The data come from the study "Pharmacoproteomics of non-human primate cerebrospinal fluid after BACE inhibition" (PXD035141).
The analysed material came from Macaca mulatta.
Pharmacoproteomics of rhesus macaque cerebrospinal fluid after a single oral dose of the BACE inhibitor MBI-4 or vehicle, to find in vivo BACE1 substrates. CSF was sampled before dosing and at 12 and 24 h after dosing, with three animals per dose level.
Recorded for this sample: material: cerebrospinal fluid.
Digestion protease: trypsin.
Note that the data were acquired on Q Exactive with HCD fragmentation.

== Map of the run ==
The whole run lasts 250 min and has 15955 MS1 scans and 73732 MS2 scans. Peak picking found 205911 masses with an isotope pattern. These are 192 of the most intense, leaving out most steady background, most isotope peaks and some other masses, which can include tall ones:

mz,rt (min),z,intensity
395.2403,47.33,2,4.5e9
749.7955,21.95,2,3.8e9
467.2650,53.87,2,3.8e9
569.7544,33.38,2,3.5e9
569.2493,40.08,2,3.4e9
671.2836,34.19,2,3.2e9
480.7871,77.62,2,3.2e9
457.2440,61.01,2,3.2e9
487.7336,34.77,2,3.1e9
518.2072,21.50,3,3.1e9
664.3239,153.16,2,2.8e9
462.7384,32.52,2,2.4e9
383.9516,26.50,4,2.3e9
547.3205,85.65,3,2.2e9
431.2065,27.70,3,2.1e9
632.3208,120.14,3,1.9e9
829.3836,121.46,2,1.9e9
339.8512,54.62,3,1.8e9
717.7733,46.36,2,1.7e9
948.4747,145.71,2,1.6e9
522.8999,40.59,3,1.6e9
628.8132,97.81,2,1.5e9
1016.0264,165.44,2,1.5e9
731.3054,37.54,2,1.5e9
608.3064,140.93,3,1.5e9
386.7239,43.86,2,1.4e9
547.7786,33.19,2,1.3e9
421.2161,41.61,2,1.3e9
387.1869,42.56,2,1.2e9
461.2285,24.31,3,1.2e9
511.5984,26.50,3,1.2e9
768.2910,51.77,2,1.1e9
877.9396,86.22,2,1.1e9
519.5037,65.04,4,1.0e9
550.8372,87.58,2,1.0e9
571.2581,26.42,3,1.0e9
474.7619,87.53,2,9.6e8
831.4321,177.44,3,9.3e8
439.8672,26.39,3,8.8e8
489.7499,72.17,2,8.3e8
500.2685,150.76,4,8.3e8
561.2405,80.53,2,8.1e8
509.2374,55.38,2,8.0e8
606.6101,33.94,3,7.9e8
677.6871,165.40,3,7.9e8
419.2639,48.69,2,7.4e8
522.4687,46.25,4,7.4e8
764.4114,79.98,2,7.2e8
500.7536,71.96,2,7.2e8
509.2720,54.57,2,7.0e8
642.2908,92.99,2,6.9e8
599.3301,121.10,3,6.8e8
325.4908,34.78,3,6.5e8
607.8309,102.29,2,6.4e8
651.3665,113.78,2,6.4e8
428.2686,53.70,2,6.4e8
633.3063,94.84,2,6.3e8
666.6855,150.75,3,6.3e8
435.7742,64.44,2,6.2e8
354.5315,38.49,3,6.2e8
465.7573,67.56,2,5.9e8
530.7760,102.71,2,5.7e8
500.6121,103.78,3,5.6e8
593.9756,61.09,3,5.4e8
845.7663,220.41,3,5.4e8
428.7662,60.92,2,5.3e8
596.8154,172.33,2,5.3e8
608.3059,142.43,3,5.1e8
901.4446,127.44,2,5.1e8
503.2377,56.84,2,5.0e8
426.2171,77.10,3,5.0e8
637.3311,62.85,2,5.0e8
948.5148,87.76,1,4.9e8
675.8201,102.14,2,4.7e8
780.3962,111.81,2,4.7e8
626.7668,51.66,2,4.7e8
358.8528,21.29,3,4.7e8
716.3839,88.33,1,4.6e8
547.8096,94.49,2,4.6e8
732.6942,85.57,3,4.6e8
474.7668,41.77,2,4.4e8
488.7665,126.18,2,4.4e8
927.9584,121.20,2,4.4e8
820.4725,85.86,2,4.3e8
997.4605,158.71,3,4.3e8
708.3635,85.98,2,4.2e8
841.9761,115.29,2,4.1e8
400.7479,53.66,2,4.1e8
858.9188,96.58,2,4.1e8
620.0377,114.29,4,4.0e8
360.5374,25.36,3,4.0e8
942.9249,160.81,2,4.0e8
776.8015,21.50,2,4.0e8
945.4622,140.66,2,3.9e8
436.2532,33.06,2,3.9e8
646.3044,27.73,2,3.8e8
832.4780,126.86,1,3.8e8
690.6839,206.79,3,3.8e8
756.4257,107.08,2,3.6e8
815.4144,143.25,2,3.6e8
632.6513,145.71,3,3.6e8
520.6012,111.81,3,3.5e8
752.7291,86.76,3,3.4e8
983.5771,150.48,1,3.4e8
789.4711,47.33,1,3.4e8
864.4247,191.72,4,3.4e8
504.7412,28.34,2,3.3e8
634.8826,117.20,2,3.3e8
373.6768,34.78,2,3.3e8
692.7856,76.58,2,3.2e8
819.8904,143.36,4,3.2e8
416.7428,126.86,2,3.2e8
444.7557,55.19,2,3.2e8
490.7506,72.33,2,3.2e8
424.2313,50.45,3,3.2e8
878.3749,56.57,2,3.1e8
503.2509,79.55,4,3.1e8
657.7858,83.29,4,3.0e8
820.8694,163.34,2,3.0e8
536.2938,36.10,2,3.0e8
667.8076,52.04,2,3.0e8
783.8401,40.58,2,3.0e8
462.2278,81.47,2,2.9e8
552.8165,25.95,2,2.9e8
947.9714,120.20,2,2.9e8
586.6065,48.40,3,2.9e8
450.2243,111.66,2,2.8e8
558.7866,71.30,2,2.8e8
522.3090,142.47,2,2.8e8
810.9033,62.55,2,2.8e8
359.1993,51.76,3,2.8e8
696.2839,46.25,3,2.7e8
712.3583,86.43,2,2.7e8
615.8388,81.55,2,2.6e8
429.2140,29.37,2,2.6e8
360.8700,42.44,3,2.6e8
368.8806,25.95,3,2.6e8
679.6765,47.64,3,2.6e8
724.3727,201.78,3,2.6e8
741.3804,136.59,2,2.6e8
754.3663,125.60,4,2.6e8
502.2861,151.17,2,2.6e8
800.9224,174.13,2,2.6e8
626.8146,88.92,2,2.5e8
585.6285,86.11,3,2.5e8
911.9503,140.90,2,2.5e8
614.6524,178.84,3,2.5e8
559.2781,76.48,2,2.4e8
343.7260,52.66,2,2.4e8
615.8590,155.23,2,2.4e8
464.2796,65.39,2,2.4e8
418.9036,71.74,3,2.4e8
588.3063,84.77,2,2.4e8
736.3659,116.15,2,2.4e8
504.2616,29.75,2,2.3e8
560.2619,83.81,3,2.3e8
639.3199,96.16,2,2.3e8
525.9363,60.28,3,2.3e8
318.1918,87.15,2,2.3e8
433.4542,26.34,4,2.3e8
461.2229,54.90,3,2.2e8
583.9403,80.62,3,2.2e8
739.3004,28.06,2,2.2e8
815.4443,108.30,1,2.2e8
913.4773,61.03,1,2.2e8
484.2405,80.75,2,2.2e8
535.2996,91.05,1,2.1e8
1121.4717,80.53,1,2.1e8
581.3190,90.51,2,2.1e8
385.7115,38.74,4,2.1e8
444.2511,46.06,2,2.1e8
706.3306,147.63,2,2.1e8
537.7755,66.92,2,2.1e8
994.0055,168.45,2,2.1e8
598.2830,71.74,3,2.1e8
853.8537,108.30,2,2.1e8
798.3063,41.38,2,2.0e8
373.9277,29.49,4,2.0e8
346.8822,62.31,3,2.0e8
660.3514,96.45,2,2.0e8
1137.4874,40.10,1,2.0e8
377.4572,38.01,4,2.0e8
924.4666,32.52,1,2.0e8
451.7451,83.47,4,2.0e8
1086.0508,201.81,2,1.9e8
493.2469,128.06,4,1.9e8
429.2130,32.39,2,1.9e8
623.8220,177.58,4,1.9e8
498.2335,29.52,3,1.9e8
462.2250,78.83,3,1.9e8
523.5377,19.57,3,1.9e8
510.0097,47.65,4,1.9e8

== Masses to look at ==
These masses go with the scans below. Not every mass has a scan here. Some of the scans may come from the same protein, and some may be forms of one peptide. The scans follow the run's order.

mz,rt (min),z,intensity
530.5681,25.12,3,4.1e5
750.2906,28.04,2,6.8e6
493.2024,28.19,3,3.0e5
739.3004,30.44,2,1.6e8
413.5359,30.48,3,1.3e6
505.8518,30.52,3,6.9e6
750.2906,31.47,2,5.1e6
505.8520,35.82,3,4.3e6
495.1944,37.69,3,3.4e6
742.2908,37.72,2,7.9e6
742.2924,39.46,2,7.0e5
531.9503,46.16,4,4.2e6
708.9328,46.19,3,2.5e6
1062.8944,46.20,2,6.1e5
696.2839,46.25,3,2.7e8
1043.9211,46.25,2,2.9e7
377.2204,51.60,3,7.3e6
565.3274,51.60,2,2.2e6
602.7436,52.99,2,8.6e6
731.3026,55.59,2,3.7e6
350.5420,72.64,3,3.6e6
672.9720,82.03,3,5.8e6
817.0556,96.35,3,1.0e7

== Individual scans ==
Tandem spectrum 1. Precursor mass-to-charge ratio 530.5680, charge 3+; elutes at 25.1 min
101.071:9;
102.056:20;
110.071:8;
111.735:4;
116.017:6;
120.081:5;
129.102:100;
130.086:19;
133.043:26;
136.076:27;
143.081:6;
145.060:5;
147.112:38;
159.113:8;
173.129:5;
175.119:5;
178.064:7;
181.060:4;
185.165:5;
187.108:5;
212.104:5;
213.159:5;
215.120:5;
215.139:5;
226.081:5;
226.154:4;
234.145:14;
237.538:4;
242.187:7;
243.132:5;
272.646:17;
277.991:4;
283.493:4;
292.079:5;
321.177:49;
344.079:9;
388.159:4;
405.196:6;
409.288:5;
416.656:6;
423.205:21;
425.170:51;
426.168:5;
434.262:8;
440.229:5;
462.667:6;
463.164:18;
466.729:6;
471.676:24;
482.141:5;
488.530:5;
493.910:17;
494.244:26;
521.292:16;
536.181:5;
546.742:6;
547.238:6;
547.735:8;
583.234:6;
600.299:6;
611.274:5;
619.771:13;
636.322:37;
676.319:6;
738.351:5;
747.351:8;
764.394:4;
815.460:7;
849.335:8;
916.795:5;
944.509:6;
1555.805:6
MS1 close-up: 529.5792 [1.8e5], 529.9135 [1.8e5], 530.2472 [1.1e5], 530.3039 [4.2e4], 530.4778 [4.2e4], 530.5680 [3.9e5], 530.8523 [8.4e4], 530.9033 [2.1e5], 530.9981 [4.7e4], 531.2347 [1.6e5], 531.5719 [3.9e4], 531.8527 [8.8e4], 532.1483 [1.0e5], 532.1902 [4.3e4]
Labelled peaks: imm Q 101.071; imm E 102.056; y(1)-H2O+ 129.102; y(1)-NH3+ 130.086; imm C(cam) 133.043; imm Y 136.076; y(1)+ 147.112; b(3)++ 212.104; y(2)+ 234.145; y(3)+ 321.177; b(3)-H2O+ 405.196; b(3)+ 423.205; y(4)+ 434.262; y(5)+ 521.292; b(4)+ 583.234; y(6)+ 636.322; y(7)-NH3+ 747.351
Match: KYMC[Carbamidomethyl]ENQDSISSK
Confidence: 0.99
Next best: none

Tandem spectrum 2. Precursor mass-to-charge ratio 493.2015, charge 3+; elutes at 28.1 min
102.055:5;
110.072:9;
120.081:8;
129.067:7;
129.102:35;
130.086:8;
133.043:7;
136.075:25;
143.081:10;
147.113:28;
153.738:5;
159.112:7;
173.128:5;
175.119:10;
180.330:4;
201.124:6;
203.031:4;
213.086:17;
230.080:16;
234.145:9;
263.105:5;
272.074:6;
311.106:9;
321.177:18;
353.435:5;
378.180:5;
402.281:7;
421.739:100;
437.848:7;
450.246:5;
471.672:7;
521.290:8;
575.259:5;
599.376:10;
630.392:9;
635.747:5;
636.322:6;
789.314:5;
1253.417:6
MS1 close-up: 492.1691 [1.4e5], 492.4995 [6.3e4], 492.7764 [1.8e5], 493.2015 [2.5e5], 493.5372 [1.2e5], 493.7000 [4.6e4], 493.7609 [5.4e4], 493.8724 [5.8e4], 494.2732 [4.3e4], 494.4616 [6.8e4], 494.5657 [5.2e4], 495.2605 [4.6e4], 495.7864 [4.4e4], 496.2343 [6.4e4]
Compared with scan 1, the neutral mass is about 112.10 Da lighter. The peaks in common include scan 1's y(1)+, y(2)+, y(3)+, y(5)+ and y(6)+. Shifted by that mass: that scan's b(3)+ to 311.106 (b(2)+ here).
Labelled peaks: imm E 102.055; y(1)-H2O+ 129.102; y(1)-NH3+ 130.086; imm C(cam) 133.043; imm Y 136.075; y(1)+ 147.113; y(2)+ 234.145; b(2)+ 311.106; y(3)+ 321.177; y(5)+ 521.290; y(6)+ 636.322
Match: YM[Oxidation]C[Carbamidomethyl]ENQDSISSK
Confidence: 0.99
Next best: none

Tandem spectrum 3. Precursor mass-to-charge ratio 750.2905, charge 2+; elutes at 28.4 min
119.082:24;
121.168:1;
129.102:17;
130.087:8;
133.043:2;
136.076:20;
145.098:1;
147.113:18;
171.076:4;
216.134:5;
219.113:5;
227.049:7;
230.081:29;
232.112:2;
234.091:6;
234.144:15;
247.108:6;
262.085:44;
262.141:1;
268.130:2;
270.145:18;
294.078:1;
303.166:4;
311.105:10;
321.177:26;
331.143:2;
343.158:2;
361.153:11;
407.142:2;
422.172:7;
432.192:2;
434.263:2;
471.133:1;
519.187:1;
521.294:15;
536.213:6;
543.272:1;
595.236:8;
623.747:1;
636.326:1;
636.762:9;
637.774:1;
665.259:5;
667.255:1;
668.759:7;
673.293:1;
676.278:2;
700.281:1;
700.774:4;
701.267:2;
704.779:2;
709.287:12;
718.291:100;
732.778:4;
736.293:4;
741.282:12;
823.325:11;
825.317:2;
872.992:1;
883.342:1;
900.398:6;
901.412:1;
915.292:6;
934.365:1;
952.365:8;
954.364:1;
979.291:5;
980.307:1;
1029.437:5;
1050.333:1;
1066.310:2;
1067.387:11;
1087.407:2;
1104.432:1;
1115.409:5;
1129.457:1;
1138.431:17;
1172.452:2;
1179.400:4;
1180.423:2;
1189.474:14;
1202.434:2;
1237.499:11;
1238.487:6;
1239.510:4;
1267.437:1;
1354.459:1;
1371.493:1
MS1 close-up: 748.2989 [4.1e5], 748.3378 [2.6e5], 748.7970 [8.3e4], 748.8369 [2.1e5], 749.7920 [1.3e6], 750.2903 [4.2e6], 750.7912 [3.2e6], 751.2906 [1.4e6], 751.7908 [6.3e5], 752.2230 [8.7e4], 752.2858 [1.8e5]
Against scan 2, this peptide measures about 21.98 Da heavier. Shared peaks include scan 2's b(2)+, y(1)+, y(2)+, y(3)+ and y(5)+.
Labelled peaks: y(1)-H2O+ 129.102; y(1)-NH3+ 130.087; imm C(cam) 133.043; imm Y 136.076; y(1)+ 147.113; y(2)-H2O+ 216.134; y(2)+ 234.144; b(2)-CH4SO+ 247.108; y(3)-H2O+ 303.166; b(2)+ 311.105; y(3)+ 321.177; y(4)+ 434.263; b(3)+ 471.133; y(5)+ 521.294; y(10)++ 595.236; y(11)-CH4SO++ 636.762; y(11)++ 668.759; precursor-CH4SO++ 718.291; precursor-H2O++ 741.282; y(8)+ 900.398; b(7)-CH4SO+ 915.292; b(7)+ 979.291; y(9)+ 1029.437; b(8)+ 1066.310; b(9)-CH4SO+ 1115.409; y(10)-NH3+ 1172.452; b(9)+ 1179.400; y(10)+ 1189.474; b(10)-CH4SO+ 1202.434
Match: YM[Oxidation]C[Carbamidomethyl]ENQDSISSK with a sodium ion in place of a proton (+21.982 Da); the site is not settled
Confidence: 0.90
Next best: none

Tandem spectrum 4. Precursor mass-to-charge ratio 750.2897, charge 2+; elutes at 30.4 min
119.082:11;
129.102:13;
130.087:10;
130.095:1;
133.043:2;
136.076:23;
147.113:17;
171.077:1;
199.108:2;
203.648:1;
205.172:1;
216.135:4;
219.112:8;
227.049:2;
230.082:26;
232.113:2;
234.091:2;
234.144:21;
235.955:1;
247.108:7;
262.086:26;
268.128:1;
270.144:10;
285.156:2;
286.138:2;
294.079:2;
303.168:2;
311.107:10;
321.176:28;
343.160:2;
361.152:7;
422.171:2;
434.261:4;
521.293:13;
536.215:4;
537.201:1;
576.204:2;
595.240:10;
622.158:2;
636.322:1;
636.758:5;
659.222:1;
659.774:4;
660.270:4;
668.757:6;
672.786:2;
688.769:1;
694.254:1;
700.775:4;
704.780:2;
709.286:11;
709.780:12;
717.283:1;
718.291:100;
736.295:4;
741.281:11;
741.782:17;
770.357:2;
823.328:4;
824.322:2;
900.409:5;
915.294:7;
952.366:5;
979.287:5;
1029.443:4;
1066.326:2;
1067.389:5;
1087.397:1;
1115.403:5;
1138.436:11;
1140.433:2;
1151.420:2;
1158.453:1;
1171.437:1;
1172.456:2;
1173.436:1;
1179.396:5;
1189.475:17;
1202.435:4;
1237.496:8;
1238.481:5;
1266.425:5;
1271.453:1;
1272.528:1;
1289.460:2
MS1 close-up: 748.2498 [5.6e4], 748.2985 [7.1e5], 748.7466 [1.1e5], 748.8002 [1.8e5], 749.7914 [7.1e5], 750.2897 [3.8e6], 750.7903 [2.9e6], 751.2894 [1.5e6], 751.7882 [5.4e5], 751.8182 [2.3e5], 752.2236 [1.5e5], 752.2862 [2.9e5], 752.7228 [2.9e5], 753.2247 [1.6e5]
Same precursor as scan 3, but 2 min later. A modification may sit on another residue here, which would move the fragments between the two sites. Recurring here: that scan's y(2)+, y(3)+, y(4)+, y(5)+, y(9)+, y(10)+, y(10)++ and y(11)++.
Labelled peaks: y(1)-H2O+ 129.102; y(1)-NH3+ 130.087; imm C(cam) 133.043; imm Y 136.076; y(1)+ 147.113; y(2)-H2O+ 216.135; y(2)+ 234.144; b(2)-CH4SO+ 247.108; y(3)-H2O+ 303.168; b(2)+ 311.107; y(3)+ 321.176; y(4)+ 434.261; y(5)+ 521.293; y(10)++ 595.240; b(4)+ 622.158; y(6)+ 636.322; y(11)-CH4SO++ 636.758; y(11)++ 668.757; precursor-CH4SO++ 718.291; precursor-H2O++ 741.281; precursor-NH3++ 741.782; b(7)-CH4SO+ 915.294; b(7)+ 979.287; y(9)+ 1029.443; b(8)+ 1066.326; b(9)-CH4SO+ 1115.403; y(10)-NH3+ 1172.456; b(9)+ 1179.396; y(10)+ 1189.475; b(10)-CH4SO+ 1202.435; b(10)+ 1266.425
Match: YM[Oxidation]C[Carbamidomethyl]ENQDSISSK + a sodium ion in place of a proton (+21.982 Da) (site open)
Confidence: 0.90
Next best: none

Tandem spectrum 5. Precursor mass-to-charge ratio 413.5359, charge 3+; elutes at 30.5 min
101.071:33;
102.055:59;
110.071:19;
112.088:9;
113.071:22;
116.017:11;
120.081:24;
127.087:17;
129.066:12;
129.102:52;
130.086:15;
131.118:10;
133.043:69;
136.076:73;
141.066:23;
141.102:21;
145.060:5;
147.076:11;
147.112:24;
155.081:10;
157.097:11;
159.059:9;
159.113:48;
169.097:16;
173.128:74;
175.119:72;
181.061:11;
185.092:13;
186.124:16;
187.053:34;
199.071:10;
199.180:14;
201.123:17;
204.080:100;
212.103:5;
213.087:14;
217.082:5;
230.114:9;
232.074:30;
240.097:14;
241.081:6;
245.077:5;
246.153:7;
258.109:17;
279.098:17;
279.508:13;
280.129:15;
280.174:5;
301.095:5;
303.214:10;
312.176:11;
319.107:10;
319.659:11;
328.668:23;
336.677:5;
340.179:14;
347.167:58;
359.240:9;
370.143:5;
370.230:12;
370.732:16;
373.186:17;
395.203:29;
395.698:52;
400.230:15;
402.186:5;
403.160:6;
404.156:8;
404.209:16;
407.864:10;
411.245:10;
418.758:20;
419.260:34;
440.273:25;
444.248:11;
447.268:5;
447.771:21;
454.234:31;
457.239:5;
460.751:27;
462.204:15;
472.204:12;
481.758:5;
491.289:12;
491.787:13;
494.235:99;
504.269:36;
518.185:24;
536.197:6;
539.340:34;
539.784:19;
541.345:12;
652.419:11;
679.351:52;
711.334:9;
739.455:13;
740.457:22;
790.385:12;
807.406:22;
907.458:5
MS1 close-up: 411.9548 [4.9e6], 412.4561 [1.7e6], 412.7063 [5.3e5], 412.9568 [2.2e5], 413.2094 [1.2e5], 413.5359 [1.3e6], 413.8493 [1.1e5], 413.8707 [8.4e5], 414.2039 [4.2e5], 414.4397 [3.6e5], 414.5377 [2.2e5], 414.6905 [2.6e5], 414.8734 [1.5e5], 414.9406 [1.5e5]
Labelled peaks: imm Q 101.071; imm R-NH3 112.088; imm F 120.081; a(1)+ 133.043; y(1)+ 175.119; a(2)+ 204.080; b(2)+ 232.074; b(3)-H2O+ 301.095; b(3)+ 319.107; y(5)++ 340.179; y(3)+ 347.167; b(6)++ 373.186; y(6)-H2O++ 395.203; y(6)-NH3++ 395.698; y(6)++ 404.209; precursor-NH3+++ 407.864; y(7)++ 460.751; y(4)+ 494.235; y(8)++ 504.269; y(9)++ 539.784; y(5)+ 679.351; y(6)-NH3+ 790.385; y(6)+ 807.406
Match: C[Carbamidomethyl]ASLQK[Carbamidomethyl]FGDR
Confidence: 0.90
Next best: none

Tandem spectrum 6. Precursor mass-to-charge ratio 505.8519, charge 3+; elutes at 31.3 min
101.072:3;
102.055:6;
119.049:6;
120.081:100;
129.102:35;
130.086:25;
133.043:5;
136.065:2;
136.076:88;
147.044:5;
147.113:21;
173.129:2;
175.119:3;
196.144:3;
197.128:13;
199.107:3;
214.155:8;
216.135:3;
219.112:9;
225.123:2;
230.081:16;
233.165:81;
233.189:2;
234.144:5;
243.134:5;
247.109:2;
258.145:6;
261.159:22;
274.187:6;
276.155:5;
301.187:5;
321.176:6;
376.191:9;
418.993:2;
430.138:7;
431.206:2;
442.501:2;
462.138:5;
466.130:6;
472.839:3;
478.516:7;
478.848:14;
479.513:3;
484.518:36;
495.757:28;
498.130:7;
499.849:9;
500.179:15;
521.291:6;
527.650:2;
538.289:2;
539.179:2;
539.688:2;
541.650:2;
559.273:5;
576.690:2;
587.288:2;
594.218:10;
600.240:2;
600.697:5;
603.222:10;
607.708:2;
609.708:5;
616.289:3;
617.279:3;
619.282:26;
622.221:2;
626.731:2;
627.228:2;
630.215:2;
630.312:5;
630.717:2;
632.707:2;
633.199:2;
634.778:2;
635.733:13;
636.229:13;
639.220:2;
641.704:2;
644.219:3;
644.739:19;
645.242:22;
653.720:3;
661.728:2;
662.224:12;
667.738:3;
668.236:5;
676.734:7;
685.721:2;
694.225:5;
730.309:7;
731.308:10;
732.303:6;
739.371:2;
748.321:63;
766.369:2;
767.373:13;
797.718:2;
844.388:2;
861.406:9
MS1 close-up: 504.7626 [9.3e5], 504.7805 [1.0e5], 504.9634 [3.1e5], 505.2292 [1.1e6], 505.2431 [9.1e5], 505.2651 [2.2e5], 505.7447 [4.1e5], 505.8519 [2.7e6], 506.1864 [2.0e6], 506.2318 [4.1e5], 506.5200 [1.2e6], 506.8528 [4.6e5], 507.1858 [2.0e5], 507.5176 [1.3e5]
Compared with scan 2, the neutral mass is about 37.95 Da heavier. Shared peaks include that scan's y(1)+, y(2)+, y(3)+ and y(5)+.
Labelled peaks: imm Q 101.072; y(1)-H2O+ 129.102; y(1)-NH3+ 130.086; imm C(cam) 133.043; imm Y 136.076; y(1)+ 147.113; y(2)-H2O+ 216.135; y(2)+ 234.144; b(2)-CH4SO+ 247.109; y(3)+ 321.176; precursor-CH4SO+++ 484.518; precursor-H2O+++ 499.849; precursor-NH3+++ 500.179; y(5)+ 521.291; y(10)-H2O++ 594.218; y(10)++ 603.222; y(11)-CH4SO++ 644.739; y(11)-CH4SO++ iso1 645.242; y(11)-H2O++ 667.738; y(11)++ 676.734
Match: YM[Oxidation]C[Carbamidomethyl]ENQDSISSK with a calcium ion in place of two protons (+37.947 Da); the site is not settled
Confidence: 0.65
Next best: none

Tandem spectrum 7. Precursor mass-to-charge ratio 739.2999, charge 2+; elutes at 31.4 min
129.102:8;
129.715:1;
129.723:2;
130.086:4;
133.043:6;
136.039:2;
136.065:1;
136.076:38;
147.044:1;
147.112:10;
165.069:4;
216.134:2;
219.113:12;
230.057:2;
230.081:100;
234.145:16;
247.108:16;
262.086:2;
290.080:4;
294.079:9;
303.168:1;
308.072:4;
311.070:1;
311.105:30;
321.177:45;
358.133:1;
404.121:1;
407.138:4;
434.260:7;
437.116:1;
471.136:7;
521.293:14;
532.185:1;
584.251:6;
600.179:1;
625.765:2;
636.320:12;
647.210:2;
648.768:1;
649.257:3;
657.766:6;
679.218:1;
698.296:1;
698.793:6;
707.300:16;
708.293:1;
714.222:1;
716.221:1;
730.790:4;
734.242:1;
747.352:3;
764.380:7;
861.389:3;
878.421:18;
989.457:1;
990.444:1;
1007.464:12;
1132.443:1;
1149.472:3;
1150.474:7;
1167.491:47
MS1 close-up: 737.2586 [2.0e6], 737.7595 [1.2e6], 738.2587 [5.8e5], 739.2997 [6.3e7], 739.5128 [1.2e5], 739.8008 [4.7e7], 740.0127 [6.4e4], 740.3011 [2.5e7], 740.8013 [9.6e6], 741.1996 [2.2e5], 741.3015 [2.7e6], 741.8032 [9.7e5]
The same neutral mass as scan 2, in a different charge state, but 3 min later. The peaks in common include that scan's b(2)+, y(1)+, y(2)+, y(3)+, y(5)+ and y(6)+.
Labelled peaks: y(1)-H2O+ 129.102; y(1)-NH3+ 130.086; imm C(cam) 133.043; imm Y 136.076; y(1)+ 147.112; y(2)-H2O+ 216.134; y(2)+ 234.145; b(2)-CH4SO+ 247.108; internal C[Carbamidomethyl]E-CO 262.086; internal C[Carbamidomethyl]E 290.080; y(3)-H2O+ 303.168; internal M[Oxidation]C[Carbamidomethyl] 308.072; b(2)+ 311.105; y(3)+ 321.177; internal NQD 358.133; internal C[Carbamidomethyl]EN 404.121; b(3)-CH4SO+ 407.138; y(4)+ 434.260; internal M[Oxidation]C[Carbamidomethyl]E 437.116; b(3)+ 471.136; y(5)+ 521.293; internal C[Carbamidomethyl]ENQ 532.185; y(10)++ 584.251; b(4)+ 600.179; y(11)-CH4SO++ 625.765; y(6)+ 636.320; y(11)-H2O++ 648.768; y(11)-NH3++ 649.257; y(11)++ 657.766; precursor-CH4SO++ 707.300; b(5)+ 714.222; precursor-NH3++ 730.790; y(7)-NH3+ 747.352; y(7)+ 764.380; y(8)-NH3+ 861.389; y(8)+ 878.421; y(9)-H2O+ 989.457; y(9)-NH3+ 990.444; y(9)+ 1007.464; y(10)-NH3+ 1150.474; y(10)+ 1167.491
Match: YM[Oxidation]C[Carbamidomethyl]ENQDSISSK
Confidence: 0.99
Next best: none

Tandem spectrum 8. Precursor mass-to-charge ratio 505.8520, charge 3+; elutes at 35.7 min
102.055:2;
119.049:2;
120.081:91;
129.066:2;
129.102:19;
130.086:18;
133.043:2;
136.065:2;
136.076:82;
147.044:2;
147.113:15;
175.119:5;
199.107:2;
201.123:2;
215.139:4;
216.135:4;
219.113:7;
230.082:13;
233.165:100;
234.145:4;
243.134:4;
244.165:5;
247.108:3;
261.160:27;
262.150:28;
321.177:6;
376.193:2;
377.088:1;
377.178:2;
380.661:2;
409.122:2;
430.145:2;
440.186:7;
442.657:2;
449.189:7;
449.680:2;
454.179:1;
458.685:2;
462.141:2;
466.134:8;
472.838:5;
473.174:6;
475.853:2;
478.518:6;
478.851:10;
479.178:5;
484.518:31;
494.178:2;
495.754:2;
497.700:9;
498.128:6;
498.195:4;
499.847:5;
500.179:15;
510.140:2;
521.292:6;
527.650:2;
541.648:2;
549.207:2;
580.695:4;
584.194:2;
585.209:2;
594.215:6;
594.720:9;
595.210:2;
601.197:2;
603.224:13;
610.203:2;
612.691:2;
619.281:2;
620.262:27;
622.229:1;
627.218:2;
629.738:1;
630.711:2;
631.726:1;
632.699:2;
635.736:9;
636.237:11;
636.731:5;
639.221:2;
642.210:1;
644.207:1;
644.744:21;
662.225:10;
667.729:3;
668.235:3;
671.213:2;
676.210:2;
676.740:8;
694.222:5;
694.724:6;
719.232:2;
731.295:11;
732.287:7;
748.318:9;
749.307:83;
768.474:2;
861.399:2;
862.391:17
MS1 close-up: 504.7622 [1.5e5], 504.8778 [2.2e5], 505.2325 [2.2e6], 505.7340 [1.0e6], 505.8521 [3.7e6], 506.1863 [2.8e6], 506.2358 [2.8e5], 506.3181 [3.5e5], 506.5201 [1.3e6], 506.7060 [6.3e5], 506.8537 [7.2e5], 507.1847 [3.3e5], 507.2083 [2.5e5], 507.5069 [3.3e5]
Compared with scan 7, this peptide measures about 37.95 Da heavier. Recurring here: scan 7's y(1)+, y(2)+, y(3)+ and y(5)+. Shifted by that mass, divided by the ion's charge: that scan's y(10)++ to 603.224, y(11)++ to 676.740.
Labelled peaks: imm E 102.055; y(1)-H2O+ 129.102; y(1)-NH3+ 130.086; imm C(cam) 133.043; imm Y 136.076; y(1)+ 147.113; y(2)-H2O+ 216.135; y(2)+ 234.145; b(2)-CH4SO+ 247.108; y(3)+ 321.177; y(8)-H2O++ 449.680; y(8)++ 458.685; precursor-CH4SO+++ 484.518; precursor-H2O+++ 499.847; precursor-NH3+++ 500.179; y(5)+ 521.292; y(10)-H2O++ 594.215; y(10)++ 603.224; y(11)-CH4SO++ 644.744; y(11)-NH3++ 668.235; y(11)++ 676.740
Match: YM[Oxidation]C[Carbamidomethyl]ENQDSISSK with a calcium ion in place of two protons (+37.947 Da) (unlocalised)
Confidence: 0.75
Next best: none

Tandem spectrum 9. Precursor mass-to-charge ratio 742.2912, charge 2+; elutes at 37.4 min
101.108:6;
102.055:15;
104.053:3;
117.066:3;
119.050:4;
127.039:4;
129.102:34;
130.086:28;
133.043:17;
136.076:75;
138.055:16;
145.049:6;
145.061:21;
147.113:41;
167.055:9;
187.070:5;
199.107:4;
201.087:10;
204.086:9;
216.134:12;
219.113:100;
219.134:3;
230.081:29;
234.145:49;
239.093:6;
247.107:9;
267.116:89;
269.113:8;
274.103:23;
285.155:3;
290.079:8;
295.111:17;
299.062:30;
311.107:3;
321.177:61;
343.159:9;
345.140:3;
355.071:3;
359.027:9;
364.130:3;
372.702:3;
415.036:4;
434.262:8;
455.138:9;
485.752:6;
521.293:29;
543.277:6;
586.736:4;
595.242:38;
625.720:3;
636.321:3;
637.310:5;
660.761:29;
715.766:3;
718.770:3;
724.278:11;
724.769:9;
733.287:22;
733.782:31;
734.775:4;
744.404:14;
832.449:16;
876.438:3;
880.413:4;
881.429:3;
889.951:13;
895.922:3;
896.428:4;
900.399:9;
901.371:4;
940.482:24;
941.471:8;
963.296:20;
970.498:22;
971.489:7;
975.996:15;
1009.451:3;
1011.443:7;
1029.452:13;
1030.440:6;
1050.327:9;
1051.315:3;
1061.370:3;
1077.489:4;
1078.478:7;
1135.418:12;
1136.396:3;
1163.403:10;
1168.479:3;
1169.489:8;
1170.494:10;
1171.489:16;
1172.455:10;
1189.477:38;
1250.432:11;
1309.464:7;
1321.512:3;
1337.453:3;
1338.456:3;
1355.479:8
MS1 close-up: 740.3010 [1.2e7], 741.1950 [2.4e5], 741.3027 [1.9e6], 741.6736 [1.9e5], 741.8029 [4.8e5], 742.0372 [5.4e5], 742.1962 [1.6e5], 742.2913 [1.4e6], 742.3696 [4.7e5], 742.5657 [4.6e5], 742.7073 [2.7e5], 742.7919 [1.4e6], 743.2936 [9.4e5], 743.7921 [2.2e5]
Compared with scan 4, this peptide measures about 16.00 Da lighter. The peaks in common include scan 4's y(2)+, y(3)+, y(4)+, y(5)+, y(6)+, y(9)+, y(10)+ and y(10)++. Shifted by that mass: that scan's b(2)+ to 295.111, b(7)+ to 963.296, b(8)+ to 1050.327, b(9)+ to 1163.403, b(10)+ to 1250.432.
Labelled peaks: imm K 101.108; imm M 104.053; y(1)-H2O+ 129.102; y(1)-NH3+ 130.086; imm C(cam) 133.043; imm Y 136.076; y(1)+ 147.113; y(2)-H2O+ 216.134; y(2)+ 234.145; a(2)+ 267.116; b(2)+ 295.111; y(3)+ 321.177; y(4)+ 434.262; b(3)+ 455.138; y(5)+ 521.293; y(10)++ 595.242; y(6)+ 636.321; y(11)++ 660.761; precursor-H2O++ 733.287; precursor-NH3++ 733.782; b(7)+ 963.296; y(9)-H2O+ 1011.443; y(9)+ 1029.452; b(8)+ 1050.327; a(9)+ 1135.418; b(9)+ 1163.403; y(10)-NH3+ 1172.455; y(10)+ 1189.477; b(10)+ 1250.432
Match: YMC[Carbamidomethyl]ENQDSISSK with a sodium ion in place of a proton (+21.982 Da); the site is not settled
Confidence: 0.90
Next best: none

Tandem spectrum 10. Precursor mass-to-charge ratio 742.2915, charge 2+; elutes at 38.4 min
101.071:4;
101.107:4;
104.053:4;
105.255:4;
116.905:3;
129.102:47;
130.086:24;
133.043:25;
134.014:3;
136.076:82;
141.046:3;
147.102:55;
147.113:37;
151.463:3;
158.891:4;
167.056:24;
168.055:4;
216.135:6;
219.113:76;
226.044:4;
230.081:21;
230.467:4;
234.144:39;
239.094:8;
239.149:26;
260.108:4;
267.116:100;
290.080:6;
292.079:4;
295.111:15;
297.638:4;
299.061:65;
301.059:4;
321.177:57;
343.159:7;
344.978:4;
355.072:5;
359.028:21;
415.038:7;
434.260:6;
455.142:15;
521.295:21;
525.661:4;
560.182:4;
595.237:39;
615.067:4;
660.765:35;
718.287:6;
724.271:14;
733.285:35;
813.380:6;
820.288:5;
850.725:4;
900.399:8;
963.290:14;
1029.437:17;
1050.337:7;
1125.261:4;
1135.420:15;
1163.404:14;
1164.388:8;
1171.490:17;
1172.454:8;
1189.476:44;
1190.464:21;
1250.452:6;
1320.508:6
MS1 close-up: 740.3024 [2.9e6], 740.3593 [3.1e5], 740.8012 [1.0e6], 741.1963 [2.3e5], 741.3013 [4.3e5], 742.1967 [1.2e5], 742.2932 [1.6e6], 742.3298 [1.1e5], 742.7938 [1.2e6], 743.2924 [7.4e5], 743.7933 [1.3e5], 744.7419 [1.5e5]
Same precursor as scan 9. A modification may sit on another residue here, which would move the fragments between the two sites. Recurring here: that scan's y(2)+, y(3)+, y(4)+, y(5)+, y(9)+, y(10)+, y(10)++ and y(11)++.
Labelled peaks: imm Q 101.071; imm K 101.107; imm M 104.053; y(1)-H2O+ 129.102; y(1)-NH3+ 130.086; imm C(cam) 133.043; imm Y 136.076; y(1)+ 147.113; y(2)-H2O+ 216.135; y(2)+ 234.144; a(2)+ 267.116; internal C[Carbamidomethyl]E 290.080; internal MC[Carbamidomethyl] 292.079; b(2)+ 295.111; y(3)+ 321.177; y(4)+ 434.260; b(3)+ 455.142; y(5)+ 521.295; y(10)++ 595.237; y(11)++ 660.765; precursor-H2O++ 733.285; y(8)+ 900.399; b(7)+ 963.290; y(9)+ 1029.437; b(8)+ 1050.337; a(9)+ 1135.420; b(9)+ 1163.404; y(10)-NH3+ 1172.454; y(10)+ 1189.476; b(10)+ 1250.452; y(11)+ 1320.508
Match: YMC[Carbamidomethyl]ENQDSISSK, carrying a sodium ion in place of a proton (+21.982 Da) at an undetermined site
Confidence: 0.90
Next best: none

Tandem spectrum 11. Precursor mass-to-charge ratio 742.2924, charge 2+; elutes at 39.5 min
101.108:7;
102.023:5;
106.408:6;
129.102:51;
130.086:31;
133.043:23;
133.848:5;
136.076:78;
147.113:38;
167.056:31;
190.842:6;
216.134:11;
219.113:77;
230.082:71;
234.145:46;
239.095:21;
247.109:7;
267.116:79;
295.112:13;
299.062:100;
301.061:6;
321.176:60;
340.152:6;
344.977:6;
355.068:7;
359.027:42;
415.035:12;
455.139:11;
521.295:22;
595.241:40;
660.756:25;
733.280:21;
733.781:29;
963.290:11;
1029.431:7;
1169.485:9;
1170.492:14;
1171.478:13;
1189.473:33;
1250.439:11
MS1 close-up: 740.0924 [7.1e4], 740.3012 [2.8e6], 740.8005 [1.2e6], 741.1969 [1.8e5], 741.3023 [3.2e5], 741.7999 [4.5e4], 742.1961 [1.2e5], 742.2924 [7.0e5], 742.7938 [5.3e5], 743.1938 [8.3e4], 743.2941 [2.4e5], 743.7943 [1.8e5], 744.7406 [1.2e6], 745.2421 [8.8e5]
Same precursor as scan 10. A modification may sit on another residue here, which would move the fragments between the two sites. The peaks in common include scan 10's y(1)+, y(2)+, y(3)+, y(5)+, y(9)+, y(10)+, y(10)++ and y(11)++.
Labelled peaks: imm K 101.108; y(1)-H2O+ 129.102; y(1)-NH3+ 130.086; imm C(cam) 133.043; imm Y 136.076; y(1)+ 147.113; y(2)-H2O+ 216.134; y(2)+ 234.145; a(2)+ 267.116; b(2)+ 295.112; y(3)+ 321.176; b(3)+ 455.139; y(5)+ 521.295; y(10)++ 595.241; y(11)++ 660.756; precursor-H2O++ 733.280; precursor-NH3++ 733.781; b(7)+ 963.290; y(9)+ 1029.431; y(10)-H2O+ 1171.478; y(10)+ 1189.473; b(10)+ 1250.439
Match: YMC[Carbamidomethyl]ENQDSISSK and a sodium ion in place of a proton (+21.982 Da), position not fixed by the fragments
Confidence: 0.90
Next best: none

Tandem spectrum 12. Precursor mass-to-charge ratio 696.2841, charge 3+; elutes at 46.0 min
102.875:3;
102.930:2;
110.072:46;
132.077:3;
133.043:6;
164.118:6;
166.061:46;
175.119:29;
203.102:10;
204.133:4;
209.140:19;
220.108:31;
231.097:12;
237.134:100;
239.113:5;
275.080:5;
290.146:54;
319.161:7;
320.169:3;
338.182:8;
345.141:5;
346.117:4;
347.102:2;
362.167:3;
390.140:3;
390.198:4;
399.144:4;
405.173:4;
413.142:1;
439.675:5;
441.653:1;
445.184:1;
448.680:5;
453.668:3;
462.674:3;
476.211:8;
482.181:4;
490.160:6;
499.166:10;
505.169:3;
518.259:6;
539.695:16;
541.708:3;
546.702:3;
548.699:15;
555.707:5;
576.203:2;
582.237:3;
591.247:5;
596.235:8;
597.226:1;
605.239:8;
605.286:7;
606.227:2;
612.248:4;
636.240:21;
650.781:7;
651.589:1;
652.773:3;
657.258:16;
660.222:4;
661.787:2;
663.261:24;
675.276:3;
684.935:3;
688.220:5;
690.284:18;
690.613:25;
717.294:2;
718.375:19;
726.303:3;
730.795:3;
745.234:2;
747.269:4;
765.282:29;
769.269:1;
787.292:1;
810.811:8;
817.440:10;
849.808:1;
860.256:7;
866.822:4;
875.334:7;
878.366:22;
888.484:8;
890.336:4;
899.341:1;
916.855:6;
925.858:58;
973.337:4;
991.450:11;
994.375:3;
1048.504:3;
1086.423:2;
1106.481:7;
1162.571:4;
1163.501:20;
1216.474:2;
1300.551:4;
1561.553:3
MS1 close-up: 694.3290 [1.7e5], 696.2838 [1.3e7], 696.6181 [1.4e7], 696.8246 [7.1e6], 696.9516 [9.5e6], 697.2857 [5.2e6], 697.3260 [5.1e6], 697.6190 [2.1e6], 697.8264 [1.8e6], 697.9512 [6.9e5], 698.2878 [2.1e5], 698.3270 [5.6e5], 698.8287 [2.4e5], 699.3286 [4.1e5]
Labelled peaks: imm H 110.072; imm C(cam) 133.043; y(1)+ 175.119; internal TE-CO 203.102; a(2)+ 209.140; internal TE 231.097; b(2)+ 237.134; internal HT 239.113; y(2)+ 290.146; b(3)-H2O+ 320.169; b(3)+ 338.182; internal C[Carbamidomethyl]AD 347.102; y(3)+ 405.173; b(7)-H2O++ 453.668; b(7)++ 462.674; y(4)+ 476.211; b(8)-H2O++ 482.181; b(9)-H2O++ 539.695; b(9)++ 548.699; b(10)-H2O++ 596.235; b(10)++ 605.239; y(5)+ 636.240; y(11)++ 650.781; b(11)-H2O++ 652.773; b(11)++ 661.787; y(16)+++ 663.261; precursor-H2O+++ 690.284; precursor-NH3+++ 690.613; b(12)-H2O++ 717.294; b(12)++ 726.303; y(12)++ 730.795; y(6)-H2O+ 747.269; y(6)+ 765.282; b(6)-H2O+ 769.269; b(6)+ 787.292; y(13)++ 810.811; y(14)-NH3++ 866.822; y(14)++ 875.334; y(7)+ 878.366; y(15)-H2O++ 916.855; y(15)++ 925.858; y(8)+ 991.450; y(9)+ 1106.481; y(10)+ 1163.501; y(11)+ 1300.551
Match: VHTEC[Carbamidomethyl]C[Carbamidomethyl]HGDLLEC[Carbamidomethyl]ADDR
Confidence: 0.99
Next best: none

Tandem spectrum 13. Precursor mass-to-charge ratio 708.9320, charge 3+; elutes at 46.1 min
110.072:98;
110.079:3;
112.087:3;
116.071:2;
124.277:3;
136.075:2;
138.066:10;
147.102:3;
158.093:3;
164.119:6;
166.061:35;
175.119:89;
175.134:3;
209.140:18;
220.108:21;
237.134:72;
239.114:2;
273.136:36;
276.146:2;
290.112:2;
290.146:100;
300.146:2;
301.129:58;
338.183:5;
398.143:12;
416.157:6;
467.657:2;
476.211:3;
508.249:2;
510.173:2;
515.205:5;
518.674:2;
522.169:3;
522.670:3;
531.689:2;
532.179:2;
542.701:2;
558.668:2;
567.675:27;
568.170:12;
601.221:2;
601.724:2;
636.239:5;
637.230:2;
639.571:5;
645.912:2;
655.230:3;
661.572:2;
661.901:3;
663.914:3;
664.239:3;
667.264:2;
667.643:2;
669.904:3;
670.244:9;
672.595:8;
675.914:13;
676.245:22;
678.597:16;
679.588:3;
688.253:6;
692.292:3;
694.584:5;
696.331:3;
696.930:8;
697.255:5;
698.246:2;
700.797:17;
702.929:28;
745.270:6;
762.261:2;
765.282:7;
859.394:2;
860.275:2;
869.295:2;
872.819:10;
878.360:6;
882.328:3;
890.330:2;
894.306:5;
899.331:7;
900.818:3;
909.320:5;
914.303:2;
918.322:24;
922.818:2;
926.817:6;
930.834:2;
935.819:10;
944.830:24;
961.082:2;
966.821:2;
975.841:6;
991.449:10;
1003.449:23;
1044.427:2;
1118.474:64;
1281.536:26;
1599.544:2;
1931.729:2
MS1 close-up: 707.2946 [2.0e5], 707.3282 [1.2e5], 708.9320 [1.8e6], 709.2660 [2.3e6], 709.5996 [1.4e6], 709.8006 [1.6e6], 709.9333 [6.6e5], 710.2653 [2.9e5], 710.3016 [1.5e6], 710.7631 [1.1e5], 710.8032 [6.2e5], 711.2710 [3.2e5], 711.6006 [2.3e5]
Compared with scan 12, this peptide measures about 37.94 Da heavier. Shared peaks include scan 12's b(3)+, y(1)+, y(2)+, y(4)+, y(5)+, y(6)+, y(7)+ and y(8)+. Shifted by that mass, divided by the ion's charge: scan 12's b(9)++ to 567.675, b(12)++ to 745.270, y(14)++ to 894.306, y(15)++ to 944.830, y(16)+++ to 675.914.
Labelled peaks: imm H 110.072; imm R-NH3 112.087; y(1)-NH3+ 158.093; y(1)+ 175.119; a(2)+ 209.140; b(2)+ 237.134; internal HT 239.114; y(2)+ 290.146; b(3)+ 338.183; y(4)+ 476.211; b(9)-H2O++ 558.668; b(9)++ 567.675; y(10)++ 601.221; y(10)++ iso1 601.724; y(5)+ 636.239; y(16)+++ 675.914; y(16)+++ iso1 676.245; precursor-H2O+++ 702.929; b(12)++ 745.270; y(6)+ 765.282; y(7)+ 878.360; y(14)++ 894.306; b(15)-H2O++ 909.320; b(15)++ 918.322; y(15)-H2O++ 935.819; y(15)++ 944.830; b(16)-H2O++ 966.821; b(16)++ 975.841; y(8)+ 991.449
Match: VHTEC[Carbamidomethyl]C[Carbamidomethyl]HGDLLEC[Carbamidomethyl]ADDR with a calcium ion in place of two protons (+37.947 Da); the site is not settled
Confidence: 0.90
Next best: none

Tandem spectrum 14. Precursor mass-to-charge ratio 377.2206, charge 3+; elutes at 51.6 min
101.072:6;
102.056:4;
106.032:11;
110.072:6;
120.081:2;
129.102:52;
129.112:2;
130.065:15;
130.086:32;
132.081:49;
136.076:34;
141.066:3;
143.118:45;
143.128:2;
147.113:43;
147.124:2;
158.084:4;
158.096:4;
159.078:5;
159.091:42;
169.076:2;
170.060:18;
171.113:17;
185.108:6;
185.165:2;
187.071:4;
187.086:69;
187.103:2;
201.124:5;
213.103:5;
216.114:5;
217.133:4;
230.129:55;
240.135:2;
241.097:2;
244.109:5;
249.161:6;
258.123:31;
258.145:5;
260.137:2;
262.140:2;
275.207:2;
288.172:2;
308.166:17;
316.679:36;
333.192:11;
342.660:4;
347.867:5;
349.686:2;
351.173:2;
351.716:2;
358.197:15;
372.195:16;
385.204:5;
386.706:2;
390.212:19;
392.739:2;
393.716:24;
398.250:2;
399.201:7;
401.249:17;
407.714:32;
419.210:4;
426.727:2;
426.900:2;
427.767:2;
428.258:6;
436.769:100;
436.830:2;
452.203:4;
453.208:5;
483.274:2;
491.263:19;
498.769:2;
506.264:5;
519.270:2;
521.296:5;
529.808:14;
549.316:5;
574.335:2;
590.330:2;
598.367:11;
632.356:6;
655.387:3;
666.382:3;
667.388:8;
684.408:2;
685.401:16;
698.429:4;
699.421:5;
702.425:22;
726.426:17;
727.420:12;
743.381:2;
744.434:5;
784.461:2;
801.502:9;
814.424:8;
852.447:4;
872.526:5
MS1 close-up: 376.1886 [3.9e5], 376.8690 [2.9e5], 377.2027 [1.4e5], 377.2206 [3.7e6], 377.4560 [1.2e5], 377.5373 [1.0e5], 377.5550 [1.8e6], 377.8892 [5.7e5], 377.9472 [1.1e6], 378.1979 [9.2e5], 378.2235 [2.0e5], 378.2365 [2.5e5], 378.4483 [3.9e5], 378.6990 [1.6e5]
Labelled peaks: imm Q 101.072; y(1)-H2O+ 129.102; imm R 129.112; y(1)-NH3+ 130.086; y(1)+ 147.113; imm W 159.091; a(2)+ 230.129; b(2)+ 258.123; y(2)-NH3+ 258.145; y(6)++ 351.716; y(7)-NH3++ 392.739; internal AVAR 398.250; y(7)++ 401.249; y(8)-H2O++ 427.767; y(8)-NH3++ 428.258; y(8)++ 436.769; y(9)-NH3++ 521.296; y(9)++ 529.808; y(6)-H2O+ 684.408; y(6)-NH3+ 685.401; y(6)+ 702.425; y(7)-NH3+ 784.461; y(8)+ 872.526
Match: AWAVARLSQK
Confidence: 0.99
Next best: none

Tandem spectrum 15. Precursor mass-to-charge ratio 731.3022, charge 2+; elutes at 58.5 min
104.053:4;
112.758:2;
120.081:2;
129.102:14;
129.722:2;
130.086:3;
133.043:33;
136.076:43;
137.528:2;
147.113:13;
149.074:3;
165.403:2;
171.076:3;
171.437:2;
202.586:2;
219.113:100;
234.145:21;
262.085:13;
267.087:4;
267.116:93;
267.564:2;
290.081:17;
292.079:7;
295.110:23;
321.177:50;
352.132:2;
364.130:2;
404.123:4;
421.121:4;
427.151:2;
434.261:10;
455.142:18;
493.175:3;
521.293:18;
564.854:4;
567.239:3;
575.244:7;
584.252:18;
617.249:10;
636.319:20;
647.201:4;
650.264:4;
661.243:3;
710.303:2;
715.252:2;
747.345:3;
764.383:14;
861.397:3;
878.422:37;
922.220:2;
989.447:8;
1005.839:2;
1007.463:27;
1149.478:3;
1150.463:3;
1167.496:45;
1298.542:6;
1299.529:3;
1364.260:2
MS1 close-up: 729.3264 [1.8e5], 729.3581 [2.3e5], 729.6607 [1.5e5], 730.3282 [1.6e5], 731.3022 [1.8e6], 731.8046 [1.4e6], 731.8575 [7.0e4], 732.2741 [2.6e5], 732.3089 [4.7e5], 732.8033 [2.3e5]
Against scan 2, this peptide measures about 15.99 Da lighter. Shared peaks include that scan's y(1)+, y(2)+, y(3)+, y(5)+ and y(6)+. Moved by the same mass: that scan's b(2)+ to 295.110.
Labelled peaks: imm M 104.053; y(1)-H2O+ 129.102; y(1)-NH3+ 130.086; imm C(cam) 133.043; imm Y 136.076; y(1)+ 147.113; y(2)+ 234.145; internal C[Carbamidomethyl]E-CO 262.085; a(2)+ 267.116; internal C[Carbamidomethyl]E 290.081; internal MC[Carbamidomethyl] 292.079; b(2)+ 295.110; y(3)+ 321.177; internal C[Carbamidomethyl]EN 404.123; internal MC[Carbamidomethyl]E 421.121; a(3)+ 427.151; y(4)+ 434.261; b(3)+ 455.142; y(5)+ 521.293; y(10)-H2O++ 575.244; y(10)++ 584.252; y(6)+ 636.319; y(7)+ 764.383; y(8)-NH3+ 861.397; y(8)+ 878.422; y(9)-H2O+ 989.447; y(9)+ 1007.463; y(10)-H2O+ 1149.478; y(10)-NH3+ 1150.463; y(10)+ 1167.496; y(11)+ 1298.542
Match: YMC[Carbamidomethyl]ENQDSISSK
Confidence: 0.99
Next best: none

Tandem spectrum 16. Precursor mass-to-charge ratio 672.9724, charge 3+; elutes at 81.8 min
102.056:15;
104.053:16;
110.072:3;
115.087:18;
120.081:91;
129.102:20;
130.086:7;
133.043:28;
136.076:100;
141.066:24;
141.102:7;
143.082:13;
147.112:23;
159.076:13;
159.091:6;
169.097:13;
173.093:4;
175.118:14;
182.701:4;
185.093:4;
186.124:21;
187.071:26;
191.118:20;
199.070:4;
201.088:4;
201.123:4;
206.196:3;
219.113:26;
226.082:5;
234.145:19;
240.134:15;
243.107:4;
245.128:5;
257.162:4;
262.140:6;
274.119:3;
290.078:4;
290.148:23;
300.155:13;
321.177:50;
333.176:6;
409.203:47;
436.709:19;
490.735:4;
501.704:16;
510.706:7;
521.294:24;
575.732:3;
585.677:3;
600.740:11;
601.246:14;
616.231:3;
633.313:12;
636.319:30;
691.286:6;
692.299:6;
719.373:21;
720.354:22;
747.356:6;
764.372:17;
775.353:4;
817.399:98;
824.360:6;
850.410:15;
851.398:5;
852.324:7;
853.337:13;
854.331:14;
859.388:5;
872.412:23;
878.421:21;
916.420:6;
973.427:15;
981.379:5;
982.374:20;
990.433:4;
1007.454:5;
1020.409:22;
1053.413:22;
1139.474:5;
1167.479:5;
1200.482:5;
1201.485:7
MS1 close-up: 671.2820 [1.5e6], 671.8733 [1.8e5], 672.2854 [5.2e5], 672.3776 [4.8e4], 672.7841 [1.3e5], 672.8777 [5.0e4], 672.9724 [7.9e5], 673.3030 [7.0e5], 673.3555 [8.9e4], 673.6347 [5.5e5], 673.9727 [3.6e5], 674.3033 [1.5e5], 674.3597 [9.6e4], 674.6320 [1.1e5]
Relative to scan 1, this peptide measures about 427.21 Da heavier. Recurring here: that scan's y(1)+, y(2)+, y(3)+, y(5)+ and y(6)+. Moved by the same mass: scan 1's b(3)+ to 850.410 (b(7)+ here).
Labelled peaks: imm E 102.056; imm M 104.053; y(1)-H2O+ 129.102; y(1)-NH3+ 130.086; imm C(cam) 133.043; imm Y 136.076; y(1)+ 147.112; a(2)+ 159.076; b(2)+ 187.071; y(2)+ 234.145; b(3)+ 300.155; y(3)+ 321.177; y(5)+ 521.294; y(10)-NH3++ 575.732; y(6)+ 636.319; b(11)++ 691.286; b(6)+ 719.373; y(7)-NH3+ 747.356; y(7)+ 764.372; b(7)+ 850.410; y(14)++ 859.388; y(8)+ 878.421; y(16)++ 973.427; y(9)-NH3+ 990.433; y(9)+ 1007.454; b(9)+ 1139.474; y(10)+ 1167.479
Match: ADLAK[Carbamidomethyl]YMC[Carbamidomethyl]ENQDSISSK
Confidence: 0.70
Next best: none

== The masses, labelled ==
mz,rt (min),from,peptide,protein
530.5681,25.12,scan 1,KYMC[Carbamidomethyl]ENQDSISSK,ALB
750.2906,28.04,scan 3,"YM[Oxidation]C[Carbamidomethyl]ENQDSISSK and a sodium ion in place of a proton (+21.982 Da), position not fixed by the fragments",ALB
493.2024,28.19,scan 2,YM[Oxidation]C[Carbamidomethyl]ENQDSISSK,ALB
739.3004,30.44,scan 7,YM[Oxidation]C[Carbamidomethyl]ENQDSISSK,ALB
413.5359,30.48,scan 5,C[Carbamidomethyl]ASLQK[Carbamidomethyl]FGDR,ALB
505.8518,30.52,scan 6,YM[Oxidation]C[Carbamidomethyl]ENQDSISSK + a calcium ion in place of two protons (+37.947 Da) (site open) (uncertain),"ALB, if the peptide is right"
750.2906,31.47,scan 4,"YM[Oxidation]C[Carbamidomethyl]ENQDSISSK and a sodium ion in place of a proton (+21.982 Da), position not fixed by the fragments",ALB
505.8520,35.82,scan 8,"YM[Oxidation]C[Carbamidomethyl]ENQDSISSK, carrying a calcium ion in place of two protons (+37.947 Da) at an undetermined site (uncertain)","ALB, if the peptide is right"
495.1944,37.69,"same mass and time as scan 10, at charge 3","YMC[Carbamidomethyl]ENQDSISSK and a sodium ion in place of a proton (+21.982 Da), position not fixed by the fragments",ALB
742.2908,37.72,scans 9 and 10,YMC[Carbamidomethyl]ENQDSISSK + a sodium ion in place of a proton (+21.982 Da) (site open),ALB
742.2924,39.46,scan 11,"YMC[Carbamidomethyl]ENQDSISSK, carrying a sodium ion in place of a proton (+21.982 Da) at an undetermined site",ALB
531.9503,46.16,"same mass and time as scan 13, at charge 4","VHTEC[Carbamidomethyl]C[Carbamidomethyl]HGDLLEC[Carbamidomethyl]ADDR plus a calcium ion in place of two protons (+37.947 Da), site not determined",ALB
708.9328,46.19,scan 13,"VHTEC[Carbamidomethyl]C[Carbamidomethyl]HGDLLEC[Carbamidomethyl]ADDR, carrying a calcium ion in place of two protons (+37.947 Da) at an undetermined site",ALB
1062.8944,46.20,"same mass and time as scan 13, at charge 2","VHTEC[Carbamidomethyl]C[Carbamidomethyl]HGDLLEC[Carbamidomethyl]ADDR and a calcium ion in place of two protons (+37.947 Da), position not fixed by the fragments",ALB
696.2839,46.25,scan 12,VHTEC[Carbamidomethyl]C[Carbamidomethyl]HGDLLEC[Carbamidomethyl]ADDR,ALB
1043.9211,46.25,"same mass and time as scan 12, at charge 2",VHTEC[Carbamidomethyl]C[Carbamidomethyl]HGDLLEC[Carbamidomethyl]ADDR,ALB
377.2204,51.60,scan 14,AWAVARLSQK,ALB
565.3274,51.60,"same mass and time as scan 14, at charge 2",AWAVARLSQK,ALB
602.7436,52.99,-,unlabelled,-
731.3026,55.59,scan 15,YMC[Carbamidomethyl]ENQDSISSK,ALB
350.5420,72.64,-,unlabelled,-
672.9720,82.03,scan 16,ADLAK[Carbamidomethyl]YMC[Carbamidomethyl]ENQDSISSK (uncertain),"ALB, if the peptide is right"
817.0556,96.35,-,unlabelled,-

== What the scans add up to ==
- Scans 1, 2, 3, 4, 5, 7, 9, 10, 11, 12, 13, 14 and 15: 5 peptides of Albumin (ALB, Q28522). These scans cover residues 216-225, 229-238, 257-273 and 278-290 of its 600 residues. Scans 6, 8 and 16 may belong here too.